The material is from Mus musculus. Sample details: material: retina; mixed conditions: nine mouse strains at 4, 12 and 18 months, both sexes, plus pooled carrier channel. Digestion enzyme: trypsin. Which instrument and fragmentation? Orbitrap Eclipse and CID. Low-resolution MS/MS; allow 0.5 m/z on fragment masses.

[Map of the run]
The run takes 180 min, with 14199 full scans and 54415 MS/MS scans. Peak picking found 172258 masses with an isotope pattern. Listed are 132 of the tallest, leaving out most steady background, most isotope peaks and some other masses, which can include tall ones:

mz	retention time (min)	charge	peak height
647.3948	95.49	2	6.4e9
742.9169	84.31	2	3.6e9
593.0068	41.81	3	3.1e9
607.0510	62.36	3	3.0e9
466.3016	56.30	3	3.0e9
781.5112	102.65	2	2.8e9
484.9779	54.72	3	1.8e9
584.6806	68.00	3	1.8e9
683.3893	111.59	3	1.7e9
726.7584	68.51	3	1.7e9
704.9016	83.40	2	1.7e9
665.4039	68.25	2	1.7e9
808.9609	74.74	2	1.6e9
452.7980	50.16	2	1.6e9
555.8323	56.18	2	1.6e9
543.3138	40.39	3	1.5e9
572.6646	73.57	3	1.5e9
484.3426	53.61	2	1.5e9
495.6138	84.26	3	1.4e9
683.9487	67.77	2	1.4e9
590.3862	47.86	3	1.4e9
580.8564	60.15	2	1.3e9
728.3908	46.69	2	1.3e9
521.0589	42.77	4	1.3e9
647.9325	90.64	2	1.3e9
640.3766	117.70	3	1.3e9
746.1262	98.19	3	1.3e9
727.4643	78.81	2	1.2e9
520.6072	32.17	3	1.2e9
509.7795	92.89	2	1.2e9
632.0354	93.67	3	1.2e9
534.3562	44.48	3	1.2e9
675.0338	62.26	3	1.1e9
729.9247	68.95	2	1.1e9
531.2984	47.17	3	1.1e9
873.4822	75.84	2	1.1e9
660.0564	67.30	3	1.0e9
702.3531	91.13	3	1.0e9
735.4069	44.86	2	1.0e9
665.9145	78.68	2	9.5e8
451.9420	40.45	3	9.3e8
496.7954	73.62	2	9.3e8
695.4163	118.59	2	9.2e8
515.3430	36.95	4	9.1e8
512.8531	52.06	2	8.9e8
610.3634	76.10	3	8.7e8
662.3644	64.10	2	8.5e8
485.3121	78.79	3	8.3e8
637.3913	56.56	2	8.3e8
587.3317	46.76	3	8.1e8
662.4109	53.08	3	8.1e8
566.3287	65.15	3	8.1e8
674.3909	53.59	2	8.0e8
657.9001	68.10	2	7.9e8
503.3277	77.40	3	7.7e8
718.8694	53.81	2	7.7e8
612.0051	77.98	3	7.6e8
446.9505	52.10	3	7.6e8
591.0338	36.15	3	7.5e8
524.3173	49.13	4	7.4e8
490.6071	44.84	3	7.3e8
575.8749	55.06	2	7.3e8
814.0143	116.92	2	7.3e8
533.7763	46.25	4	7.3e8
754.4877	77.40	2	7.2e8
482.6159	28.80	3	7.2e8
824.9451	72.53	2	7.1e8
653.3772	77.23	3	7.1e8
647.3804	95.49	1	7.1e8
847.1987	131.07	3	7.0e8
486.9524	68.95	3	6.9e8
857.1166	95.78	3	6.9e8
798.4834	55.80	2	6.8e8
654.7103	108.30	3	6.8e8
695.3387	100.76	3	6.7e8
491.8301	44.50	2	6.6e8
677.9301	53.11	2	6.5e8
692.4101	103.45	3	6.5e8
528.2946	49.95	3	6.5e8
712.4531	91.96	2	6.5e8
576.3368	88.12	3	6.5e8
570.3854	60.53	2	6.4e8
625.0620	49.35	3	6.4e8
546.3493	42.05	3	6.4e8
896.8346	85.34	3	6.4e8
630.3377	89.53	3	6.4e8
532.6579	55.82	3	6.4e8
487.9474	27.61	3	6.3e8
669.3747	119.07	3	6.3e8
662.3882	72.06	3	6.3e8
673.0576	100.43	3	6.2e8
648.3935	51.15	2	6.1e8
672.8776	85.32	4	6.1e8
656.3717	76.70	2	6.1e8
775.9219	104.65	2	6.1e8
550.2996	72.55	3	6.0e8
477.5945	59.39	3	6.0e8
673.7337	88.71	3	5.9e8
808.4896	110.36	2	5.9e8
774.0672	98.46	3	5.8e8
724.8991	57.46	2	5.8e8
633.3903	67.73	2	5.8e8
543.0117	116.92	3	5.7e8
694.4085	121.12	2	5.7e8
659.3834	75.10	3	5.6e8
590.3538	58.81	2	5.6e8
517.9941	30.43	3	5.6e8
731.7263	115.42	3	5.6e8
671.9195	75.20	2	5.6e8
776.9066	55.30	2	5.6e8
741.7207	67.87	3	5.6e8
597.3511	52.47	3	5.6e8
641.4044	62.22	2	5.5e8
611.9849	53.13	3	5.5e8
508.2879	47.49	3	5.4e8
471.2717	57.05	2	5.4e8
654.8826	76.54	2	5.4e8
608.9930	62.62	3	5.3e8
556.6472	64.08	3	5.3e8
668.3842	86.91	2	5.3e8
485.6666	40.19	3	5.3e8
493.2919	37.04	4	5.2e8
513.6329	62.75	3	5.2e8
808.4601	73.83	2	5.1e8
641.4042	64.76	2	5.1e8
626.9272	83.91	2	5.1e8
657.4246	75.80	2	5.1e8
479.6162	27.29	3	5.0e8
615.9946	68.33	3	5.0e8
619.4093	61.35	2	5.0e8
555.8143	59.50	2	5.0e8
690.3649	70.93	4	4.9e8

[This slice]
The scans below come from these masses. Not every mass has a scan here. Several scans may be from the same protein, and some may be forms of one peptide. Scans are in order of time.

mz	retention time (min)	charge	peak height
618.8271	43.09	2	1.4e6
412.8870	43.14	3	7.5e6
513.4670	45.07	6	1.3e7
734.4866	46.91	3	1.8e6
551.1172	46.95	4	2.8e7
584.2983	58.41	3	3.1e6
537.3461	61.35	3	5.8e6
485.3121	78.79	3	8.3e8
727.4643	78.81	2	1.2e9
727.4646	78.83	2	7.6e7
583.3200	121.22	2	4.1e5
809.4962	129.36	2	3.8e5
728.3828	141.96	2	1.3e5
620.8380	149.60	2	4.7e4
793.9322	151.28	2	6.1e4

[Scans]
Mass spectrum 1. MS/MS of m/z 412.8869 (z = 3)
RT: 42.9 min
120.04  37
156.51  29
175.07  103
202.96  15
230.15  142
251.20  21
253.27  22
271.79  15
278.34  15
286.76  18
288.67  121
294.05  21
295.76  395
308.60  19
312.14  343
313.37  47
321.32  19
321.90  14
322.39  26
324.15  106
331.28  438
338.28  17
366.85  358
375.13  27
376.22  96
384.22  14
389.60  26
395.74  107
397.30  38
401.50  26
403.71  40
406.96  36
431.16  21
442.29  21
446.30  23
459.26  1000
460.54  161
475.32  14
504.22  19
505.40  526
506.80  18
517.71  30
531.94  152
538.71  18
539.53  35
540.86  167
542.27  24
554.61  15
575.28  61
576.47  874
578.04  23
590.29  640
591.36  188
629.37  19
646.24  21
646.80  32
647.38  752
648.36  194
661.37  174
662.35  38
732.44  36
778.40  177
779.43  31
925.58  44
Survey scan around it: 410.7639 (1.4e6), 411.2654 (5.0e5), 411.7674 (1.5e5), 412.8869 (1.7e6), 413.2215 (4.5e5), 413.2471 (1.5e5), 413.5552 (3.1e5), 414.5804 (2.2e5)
Leading candidate: (+304.21)-AEAAMFHR (99%)
Fragment assignments:
120.04 → immonium F
175.07 → y1
230.15 → y3^2
288.67 → b3^2
295.76 → y4^2
312.14 → y2
324.15 → b4^2
331.28 → y5^2
366.85 → y6^2
376.22 → b1
431.16 → y7^2
442.29 → y3-17
459.26 → y3
505.40 → b2
531.94 → b7^2
576.47 → b3
590.29 → y4
591.36 → y4+i
647.38 → b4
648.36 → b4+i
661.37 → y5
662.35 → y5+i
732.44 → y6
778.40 → b5
779.43 → b5+i
925.58 → b6

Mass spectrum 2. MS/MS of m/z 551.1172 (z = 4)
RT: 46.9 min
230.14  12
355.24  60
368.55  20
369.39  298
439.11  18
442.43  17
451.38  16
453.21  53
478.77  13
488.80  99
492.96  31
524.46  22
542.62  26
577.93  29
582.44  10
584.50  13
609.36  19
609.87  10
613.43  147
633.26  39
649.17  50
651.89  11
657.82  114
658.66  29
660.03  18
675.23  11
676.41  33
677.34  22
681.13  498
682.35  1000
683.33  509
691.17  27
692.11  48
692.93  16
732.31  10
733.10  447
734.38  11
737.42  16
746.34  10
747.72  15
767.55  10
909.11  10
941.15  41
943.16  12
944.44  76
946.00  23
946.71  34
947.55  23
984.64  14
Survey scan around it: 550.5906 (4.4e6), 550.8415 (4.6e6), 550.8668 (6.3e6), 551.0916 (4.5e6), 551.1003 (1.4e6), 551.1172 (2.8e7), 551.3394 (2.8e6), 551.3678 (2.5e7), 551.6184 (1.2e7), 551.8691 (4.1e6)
Leading candidate: (+304.21)-K(+304.21)PAAAAVTK(+304.21)K(+304.21) (99%)
Fragment assignments:
369.39 → b1^2
453.21 → b3^2
488.80 → b4^2
492.96 → y3^2
524.46 → b5^2
542.62 → y4^2
577.93 → y5^2
613.43 → y6^2
649.17 → y7^2
733.10 → y9^2

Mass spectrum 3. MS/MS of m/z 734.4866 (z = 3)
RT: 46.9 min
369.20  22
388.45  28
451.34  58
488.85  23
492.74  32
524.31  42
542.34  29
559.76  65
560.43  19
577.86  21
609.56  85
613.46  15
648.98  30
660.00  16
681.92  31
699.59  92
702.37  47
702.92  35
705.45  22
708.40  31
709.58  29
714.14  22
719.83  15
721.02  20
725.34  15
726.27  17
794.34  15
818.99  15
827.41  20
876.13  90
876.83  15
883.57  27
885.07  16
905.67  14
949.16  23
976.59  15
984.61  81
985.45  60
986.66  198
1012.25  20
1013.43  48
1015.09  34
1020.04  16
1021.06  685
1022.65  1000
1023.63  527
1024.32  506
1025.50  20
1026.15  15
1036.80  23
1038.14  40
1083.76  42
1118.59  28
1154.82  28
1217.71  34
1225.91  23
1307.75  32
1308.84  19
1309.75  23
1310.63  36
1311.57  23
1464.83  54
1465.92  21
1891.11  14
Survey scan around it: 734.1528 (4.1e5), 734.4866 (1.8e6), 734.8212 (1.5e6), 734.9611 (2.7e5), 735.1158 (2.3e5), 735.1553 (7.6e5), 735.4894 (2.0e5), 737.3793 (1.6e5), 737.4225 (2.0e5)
The same neutral mass as scan 2, in a different charge state and at about the same time. The peaks in common include scan 2's b1^2, b5^2, y3^2, y4^2, y5^2 and y7^2.
Leading candidate: (+304.21)-K(+304.21)PAAAAVTK(+304.21)K(+304.21) (90%)
Fragment assignments:
369.20 → b1^2
451.34 → y1
492.74 → y3^2
524.31 → b5^2
542.34 → y4^2
559.76 → b6^2
577.86 → y5^2
609.56 → b7^2
648.98 → y7^2
876.13 → b9^2
883.57 → y2
976.59 → b4
984.61 → y3
985.45 → y3+i
1083.76 → y4
1118.59 → b6
1154.82 → y5
1217.71 → b7
1225.91 → y6
1464.83 → y9
1465.92 → y9+i

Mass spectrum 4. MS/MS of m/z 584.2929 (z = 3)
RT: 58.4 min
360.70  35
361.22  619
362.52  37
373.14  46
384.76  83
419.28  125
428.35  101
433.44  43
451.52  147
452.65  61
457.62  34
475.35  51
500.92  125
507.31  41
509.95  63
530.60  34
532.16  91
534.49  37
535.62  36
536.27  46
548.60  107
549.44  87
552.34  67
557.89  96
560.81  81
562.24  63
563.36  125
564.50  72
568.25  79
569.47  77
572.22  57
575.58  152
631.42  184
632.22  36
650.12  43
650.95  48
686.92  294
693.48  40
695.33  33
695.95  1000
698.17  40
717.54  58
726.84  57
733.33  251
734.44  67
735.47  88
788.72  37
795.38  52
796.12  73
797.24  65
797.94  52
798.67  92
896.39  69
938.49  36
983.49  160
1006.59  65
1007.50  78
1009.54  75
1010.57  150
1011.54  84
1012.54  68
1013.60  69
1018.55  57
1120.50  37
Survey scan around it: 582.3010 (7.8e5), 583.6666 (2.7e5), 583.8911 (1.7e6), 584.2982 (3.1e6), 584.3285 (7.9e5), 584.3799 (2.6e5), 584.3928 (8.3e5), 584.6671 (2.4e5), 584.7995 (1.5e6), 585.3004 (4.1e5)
Leading candidate: (+304.21)-NIVHSYPC(+57.02)DWR (99%)
Fragment assignments:
361.22 → y2
384.76 → b4^2
419.28 → b1
428.35 → b5^2
500.92 → b6-18^2
509.95 → b6^2
560.81 → y8^2
631.42 → b3
686.92 → b9-18^2
695.95 → b9^2
733.33 → y5
734.44 → y5+i
896.39 → y6
983.49 → y7
1018.55 → b6
1120.50 → y8

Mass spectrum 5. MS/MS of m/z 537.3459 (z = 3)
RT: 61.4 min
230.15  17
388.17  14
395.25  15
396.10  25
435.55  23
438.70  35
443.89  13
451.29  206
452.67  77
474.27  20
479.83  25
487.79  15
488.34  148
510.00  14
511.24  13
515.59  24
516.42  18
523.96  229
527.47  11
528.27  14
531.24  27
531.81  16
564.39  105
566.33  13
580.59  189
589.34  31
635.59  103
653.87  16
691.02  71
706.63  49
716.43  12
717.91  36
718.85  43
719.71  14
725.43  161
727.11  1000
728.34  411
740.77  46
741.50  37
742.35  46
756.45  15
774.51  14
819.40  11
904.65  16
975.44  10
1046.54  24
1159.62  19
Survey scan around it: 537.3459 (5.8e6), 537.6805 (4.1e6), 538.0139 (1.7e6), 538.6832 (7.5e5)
Leading candidate: (+304.21)-RSGVSLAALK(+304.21) (99%)
Fragment assignments:
396.10 → b5^2
451.29 → y1
452.67 → b6^2
488.34 → b7^2
523.96 → b8^2
564.39 → y2
580.59 → b9^2
635.59 → y3
706.63 → y4
1046.54 → b8

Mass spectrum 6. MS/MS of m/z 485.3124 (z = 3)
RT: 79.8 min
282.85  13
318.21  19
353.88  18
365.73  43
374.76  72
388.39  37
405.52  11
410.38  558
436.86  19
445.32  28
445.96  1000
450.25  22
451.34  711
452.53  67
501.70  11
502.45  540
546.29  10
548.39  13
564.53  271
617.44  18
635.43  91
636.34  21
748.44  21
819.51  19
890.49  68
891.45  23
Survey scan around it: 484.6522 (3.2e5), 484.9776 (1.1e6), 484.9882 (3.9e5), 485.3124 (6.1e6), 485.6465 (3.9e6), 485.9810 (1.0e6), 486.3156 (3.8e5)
Compared with scan 5, this peptide measures about 156.10 Da lighter. Shared peaks include that scan's y1 and y2. Moved by the same mass, divided by the ion's charge: scan 5's b6^2 to 374.76 (b5^2 here), b8 to 890.49 (b7 here), b8^2 to 445.96 (b7^2 here), b9^2 to 502.45 (b8^2 here).
Leading candidate: (+304.21)-SGVSLAALK(+304.21) (99%)
Fragment assignments:
365.73 → b5-18^2
374.76 → b5^2
410.38 → b6^2 or y5^2
445.96 → b7^2
451.34 → y1
452.53 → y1+i
502.45 → b8^2
548.39 → b3
564.53 → y2
635.43 → y3 or b4
748.44 → b5
890.49 → b7
891.45 → b7+i

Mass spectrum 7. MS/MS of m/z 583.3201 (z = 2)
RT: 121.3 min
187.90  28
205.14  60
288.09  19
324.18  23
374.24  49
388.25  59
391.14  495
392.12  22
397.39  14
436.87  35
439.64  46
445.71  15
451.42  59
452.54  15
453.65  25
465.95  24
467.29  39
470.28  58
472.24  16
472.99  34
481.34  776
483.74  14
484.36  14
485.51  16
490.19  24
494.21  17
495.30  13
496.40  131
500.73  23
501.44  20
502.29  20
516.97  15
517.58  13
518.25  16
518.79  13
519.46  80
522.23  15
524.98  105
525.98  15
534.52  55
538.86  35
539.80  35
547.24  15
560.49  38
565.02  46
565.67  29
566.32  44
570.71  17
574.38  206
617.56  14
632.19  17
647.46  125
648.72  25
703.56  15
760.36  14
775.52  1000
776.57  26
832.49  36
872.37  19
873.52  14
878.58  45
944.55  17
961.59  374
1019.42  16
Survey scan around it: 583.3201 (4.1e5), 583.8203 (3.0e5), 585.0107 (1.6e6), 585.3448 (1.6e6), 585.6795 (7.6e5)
Leading candidate: (+304.21)-TGALQWW (99%)
Fragment assignments:
205.14 → y1
374.24 → y2-17
391.14 → y2
392.12 → y2+i
519.46 → y3
534.52 → b3
574.38 → precursor-18^2
647.46 → b4
775.52 → b5
776.57 → b5+i
961.59 → b6

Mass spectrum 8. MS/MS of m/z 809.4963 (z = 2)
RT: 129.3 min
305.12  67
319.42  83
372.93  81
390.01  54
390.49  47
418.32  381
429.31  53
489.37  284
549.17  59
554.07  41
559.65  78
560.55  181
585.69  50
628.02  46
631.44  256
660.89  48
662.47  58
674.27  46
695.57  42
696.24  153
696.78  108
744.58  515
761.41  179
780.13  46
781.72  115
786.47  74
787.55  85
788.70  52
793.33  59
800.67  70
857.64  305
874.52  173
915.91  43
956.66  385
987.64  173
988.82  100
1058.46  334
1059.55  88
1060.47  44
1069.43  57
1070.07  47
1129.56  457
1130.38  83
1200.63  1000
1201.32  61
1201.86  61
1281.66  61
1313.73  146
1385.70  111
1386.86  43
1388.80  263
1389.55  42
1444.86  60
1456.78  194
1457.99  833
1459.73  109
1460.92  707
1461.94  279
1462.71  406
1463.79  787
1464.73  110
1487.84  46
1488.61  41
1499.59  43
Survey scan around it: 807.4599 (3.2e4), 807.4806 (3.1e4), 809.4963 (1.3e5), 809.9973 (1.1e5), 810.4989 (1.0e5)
Leading candidate: (+304.21)-LAAALIVLTESGR (99%)
Fragment assignments:
418.32 → b1
489.37 → b2
549.17 → y5
560.55 → b3
631.44 → b4
662.47 → y6
744.58 → b5
761.41 → y7
800.67 → precursor-18^2
857.64 → b6
874.52 → y8
956.66 → b7
987.64 → y9
988.82 → y9+i
1058.46 → y10
1059.55 → y10+i
1129.56 → y11
1130.38 → y11+i
1200.63 → y12
1386.86 → b11

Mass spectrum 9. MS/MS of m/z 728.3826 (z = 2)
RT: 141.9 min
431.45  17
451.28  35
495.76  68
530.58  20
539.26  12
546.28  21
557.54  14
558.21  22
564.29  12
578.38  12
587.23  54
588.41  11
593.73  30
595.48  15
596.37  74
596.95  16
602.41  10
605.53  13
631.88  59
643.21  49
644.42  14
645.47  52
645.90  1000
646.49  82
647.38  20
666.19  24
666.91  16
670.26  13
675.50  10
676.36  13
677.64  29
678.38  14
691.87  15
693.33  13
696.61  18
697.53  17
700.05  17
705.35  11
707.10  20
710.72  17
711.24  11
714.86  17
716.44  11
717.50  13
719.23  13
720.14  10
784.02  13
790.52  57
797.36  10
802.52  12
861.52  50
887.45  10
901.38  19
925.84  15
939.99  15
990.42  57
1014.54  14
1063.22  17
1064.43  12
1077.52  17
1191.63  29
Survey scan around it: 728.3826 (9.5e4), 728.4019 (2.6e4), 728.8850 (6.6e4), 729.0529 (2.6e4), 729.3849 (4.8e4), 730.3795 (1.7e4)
Leading candidate: (+304.21)-WWIAESNVF (90%)
Fragment assignments:
666.19 → y6
677.64 → b2
790.52 → b3
861.52 → b4
990.42 → b5
1191.63 → b7

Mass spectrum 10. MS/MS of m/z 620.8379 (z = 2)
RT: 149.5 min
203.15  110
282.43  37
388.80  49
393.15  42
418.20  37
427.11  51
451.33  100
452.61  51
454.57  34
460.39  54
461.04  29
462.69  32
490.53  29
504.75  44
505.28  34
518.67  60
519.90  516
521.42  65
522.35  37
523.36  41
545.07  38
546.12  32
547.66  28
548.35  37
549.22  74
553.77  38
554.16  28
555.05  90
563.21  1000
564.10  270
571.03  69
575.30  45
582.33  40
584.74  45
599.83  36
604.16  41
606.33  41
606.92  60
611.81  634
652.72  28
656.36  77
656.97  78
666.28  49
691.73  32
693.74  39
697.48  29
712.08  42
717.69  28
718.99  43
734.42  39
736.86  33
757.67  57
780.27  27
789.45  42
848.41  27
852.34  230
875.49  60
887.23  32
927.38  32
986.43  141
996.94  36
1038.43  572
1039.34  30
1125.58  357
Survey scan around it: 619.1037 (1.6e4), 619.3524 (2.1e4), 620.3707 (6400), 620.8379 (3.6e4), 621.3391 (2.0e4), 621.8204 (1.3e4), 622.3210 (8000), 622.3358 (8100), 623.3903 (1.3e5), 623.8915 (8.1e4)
Leading candidate: (+304.21)-FTLWWSP (99%)
Fragment assignments:
203.15 → y2
611.81 → precursor-18^2
666.28 → b3
852.34 → b4
1038.43 → b5
1039.34 → b5+i
1125.58 → b6

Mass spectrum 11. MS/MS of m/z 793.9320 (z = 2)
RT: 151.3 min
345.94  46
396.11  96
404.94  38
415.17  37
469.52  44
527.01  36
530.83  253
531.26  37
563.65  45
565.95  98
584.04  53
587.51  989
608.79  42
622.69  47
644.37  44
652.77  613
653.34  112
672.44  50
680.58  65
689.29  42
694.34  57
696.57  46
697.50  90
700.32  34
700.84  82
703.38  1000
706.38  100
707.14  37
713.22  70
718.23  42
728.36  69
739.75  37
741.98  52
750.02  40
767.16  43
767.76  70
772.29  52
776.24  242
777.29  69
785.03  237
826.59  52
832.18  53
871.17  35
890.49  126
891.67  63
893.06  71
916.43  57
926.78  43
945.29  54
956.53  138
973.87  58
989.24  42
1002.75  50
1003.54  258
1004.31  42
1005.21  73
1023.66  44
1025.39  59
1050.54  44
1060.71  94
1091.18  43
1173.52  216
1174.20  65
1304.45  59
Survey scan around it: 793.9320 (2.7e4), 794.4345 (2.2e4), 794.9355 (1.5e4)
Leading candidate: (+304.21)-WNTALIGLMTY (99%)
Fragment assignments:
396.11 → y3-18
587.51 → b2-18
689.29 → b3-17
697.50 → y6
706.38 → b3
785.03 → precursor-18^2
890.49 → b5
891.67 → b5+i
1003.54 → b6
1060.71 → b7
1173.52 → b8

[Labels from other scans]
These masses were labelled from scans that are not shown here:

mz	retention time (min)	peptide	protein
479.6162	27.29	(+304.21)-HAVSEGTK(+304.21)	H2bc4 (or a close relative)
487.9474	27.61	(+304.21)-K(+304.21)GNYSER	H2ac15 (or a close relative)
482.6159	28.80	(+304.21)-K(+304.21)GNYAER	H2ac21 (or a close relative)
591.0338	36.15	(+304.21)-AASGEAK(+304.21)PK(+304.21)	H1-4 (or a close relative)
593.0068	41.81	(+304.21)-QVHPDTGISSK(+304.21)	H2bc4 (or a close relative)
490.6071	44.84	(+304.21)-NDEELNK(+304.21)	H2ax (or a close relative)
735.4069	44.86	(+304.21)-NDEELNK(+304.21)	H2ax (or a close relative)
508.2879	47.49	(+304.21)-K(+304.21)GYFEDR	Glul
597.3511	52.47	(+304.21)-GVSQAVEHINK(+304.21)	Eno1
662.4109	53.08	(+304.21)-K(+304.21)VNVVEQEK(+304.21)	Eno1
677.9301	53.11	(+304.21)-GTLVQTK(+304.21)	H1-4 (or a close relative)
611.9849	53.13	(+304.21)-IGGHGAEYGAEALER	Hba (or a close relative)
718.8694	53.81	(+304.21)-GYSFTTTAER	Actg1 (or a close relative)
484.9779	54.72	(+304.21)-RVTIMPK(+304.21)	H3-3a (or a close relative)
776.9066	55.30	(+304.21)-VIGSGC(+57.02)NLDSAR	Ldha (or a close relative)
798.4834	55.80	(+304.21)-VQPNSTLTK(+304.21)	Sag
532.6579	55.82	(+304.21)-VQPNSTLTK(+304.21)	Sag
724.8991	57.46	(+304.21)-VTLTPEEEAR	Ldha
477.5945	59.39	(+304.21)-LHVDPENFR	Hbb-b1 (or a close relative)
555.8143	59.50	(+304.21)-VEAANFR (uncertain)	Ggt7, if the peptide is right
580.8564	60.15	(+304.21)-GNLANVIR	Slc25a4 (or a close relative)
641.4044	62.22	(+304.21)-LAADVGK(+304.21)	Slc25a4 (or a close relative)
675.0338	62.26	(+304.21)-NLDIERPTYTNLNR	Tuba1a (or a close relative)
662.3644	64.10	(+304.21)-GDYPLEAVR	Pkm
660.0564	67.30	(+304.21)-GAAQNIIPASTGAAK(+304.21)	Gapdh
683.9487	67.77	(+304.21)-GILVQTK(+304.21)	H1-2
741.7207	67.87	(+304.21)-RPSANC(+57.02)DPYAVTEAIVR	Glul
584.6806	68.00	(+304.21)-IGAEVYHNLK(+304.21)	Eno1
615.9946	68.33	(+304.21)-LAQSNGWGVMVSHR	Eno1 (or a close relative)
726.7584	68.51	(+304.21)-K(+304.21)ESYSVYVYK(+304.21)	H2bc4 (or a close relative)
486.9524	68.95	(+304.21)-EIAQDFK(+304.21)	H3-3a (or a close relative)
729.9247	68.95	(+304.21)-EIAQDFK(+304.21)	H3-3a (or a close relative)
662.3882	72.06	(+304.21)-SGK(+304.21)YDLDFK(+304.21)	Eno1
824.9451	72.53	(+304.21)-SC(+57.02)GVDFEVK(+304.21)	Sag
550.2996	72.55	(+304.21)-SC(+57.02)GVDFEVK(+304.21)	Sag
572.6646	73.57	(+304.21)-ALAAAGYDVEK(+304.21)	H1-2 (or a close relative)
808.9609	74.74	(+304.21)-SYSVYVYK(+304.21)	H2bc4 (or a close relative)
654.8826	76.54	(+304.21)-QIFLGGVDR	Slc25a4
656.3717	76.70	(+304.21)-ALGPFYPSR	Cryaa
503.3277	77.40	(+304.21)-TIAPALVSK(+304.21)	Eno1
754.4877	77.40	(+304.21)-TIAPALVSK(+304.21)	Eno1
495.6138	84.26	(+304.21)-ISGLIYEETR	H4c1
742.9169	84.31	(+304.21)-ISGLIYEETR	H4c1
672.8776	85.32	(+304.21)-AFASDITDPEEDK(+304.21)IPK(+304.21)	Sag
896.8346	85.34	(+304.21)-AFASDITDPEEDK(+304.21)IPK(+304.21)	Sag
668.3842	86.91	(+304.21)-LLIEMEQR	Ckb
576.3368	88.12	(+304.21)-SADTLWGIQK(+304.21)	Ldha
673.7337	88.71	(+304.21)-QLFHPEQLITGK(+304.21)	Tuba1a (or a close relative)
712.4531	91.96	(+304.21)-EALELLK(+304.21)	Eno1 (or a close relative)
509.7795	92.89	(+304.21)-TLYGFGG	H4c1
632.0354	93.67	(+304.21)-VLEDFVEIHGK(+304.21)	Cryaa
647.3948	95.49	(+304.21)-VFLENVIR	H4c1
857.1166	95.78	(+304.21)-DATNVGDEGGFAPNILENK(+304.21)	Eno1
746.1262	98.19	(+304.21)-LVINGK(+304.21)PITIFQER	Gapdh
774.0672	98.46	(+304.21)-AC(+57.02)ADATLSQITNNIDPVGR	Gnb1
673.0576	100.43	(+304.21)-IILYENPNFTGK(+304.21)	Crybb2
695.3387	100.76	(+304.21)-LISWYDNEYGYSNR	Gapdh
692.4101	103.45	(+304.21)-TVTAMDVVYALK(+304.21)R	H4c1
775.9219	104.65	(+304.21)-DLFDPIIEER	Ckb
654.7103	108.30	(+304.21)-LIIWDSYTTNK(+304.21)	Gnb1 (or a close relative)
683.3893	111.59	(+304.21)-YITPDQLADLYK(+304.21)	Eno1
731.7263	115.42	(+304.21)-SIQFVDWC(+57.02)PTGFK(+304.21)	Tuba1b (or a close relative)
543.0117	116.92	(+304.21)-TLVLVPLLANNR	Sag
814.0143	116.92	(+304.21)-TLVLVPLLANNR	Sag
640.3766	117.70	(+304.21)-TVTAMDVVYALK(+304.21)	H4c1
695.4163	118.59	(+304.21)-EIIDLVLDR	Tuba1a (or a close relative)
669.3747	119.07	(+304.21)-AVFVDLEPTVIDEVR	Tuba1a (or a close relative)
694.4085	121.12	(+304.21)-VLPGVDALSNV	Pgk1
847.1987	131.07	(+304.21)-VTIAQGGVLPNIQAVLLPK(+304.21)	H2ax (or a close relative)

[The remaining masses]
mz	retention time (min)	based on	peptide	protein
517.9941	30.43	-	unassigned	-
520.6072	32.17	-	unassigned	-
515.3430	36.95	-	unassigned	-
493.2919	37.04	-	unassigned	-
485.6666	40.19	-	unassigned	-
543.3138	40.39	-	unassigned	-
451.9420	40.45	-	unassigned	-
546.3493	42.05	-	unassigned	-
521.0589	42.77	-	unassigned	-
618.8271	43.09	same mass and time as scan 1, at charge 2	(+304.21)-AEAAMFHR	a variant or close relative of Pkm
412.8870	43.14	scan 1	(+304.21)-AEAAMFHR	a variant or close relative of Pkm
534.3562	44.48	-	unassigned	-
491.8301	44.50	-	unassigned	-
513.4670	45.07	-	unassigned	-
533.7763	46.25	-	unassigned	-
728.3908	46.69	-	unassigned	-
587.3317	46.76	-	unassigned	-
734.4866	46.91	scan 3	(+304.21)-K(+304.21)PAAAAVTK(+304.21)K(+304.21)	H1-2
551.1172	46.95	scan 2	(+304.21)-K(+304.21)PAAAAVTK(+304.21)K(+304.21)	H1-2
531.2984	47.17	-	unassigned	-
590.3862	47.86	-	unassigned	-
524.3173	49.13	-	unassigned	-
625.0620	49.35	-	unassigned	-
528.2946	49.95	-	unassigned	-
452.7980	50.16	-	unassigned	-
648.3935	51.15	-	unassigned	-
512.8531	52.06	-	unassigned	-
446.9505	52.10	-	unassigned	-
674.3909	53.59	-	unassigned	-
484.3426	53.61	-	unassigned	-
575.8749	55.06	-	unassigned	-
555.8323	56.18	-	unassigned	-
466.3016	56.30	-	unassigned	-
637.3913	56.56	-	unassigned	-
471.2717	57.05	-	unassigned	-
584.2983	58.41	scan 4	(+304.21)-NIVHSYPC(+57.02)DWR	Iars2
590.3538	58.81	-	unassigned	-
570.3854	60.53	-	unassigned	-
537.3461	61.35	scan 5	(+304.21)-RSGVSLAALK(+304.21)	H1-2 (or a close relative)
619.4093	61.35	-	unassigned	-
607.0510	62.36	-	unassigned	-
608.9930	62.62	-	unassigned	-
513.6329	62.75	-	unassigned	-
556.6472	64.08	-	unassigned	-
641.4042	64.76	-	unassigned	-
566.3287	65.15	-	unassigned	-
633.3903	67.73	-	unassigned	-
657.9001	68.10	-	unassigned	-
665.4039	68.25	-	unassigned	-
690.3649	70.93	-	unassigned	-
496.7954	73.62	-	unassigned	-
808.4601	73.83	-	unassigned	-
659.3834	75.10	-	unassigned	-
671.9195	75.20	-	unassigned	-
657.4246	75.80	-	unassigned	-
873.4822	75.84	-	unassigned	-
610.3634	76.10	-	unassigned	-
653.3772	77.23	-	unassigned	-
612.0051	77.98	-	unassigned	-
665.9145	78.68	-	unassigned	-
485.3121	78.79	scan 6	(+304.21)-SGVSLAALK(+304.21)	H1-2 (or a close relative)
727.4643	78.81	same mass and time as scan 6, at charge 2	(+304.21)-SGVSLAALK(+304.21)	H1-2 (or a close relative)
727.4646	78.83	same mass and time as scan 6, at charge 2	(+304.21)-SGVSLAALK(+304.21)	H1-2 (or a close relative)
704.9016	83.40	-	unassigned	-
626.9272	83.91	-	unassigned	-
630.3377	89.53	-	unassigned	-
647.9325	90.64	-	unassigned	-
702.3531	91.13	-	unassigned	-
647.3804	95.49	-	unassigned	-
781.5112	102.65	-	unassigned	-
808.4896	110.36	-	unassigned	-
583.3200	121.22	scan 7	(+304.21)-TGALQWW	Tecpr1
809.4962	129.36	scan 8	(+304.21)-LAAALIVLTESGR	a variant or close relative of Pkm
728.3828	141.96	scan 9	(+304.21)-WWIAESNVF	Iars2
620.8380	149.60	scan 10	(+304.21)-FTLWWSP	Prpf8
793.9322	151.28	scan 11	(+304.21)-WNTALIGLMTY	Prpf8

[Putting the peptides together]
- Scans 1 and 8: 2 peptides of Pyruvate kinase PKM (Pkm, P52480) or of its close relatives.
- Scans 2, 3, 5 and 6: 3 peptides of Histone H1.2 (H1-2, P15864). These scans cover residues 54-63 and 160-169 of its 212 residues. 2 of the peptides could also come from a close relative.
- Scans 4 and 9: 2 peptides of Isoleucine--tRNA ligase, mitochondrial (Iars2, Q8BIJ6). These scans cover residues 458-468 and 698-706 of its 1012 residues.
- Scans 10 and 11: 2 peptides of Pre-mRNA-processing-splicing factor 8 (Prpf8, Q99PV0). These scans cover residues 1263-1273 and 1534-1540 of its 2335 residues.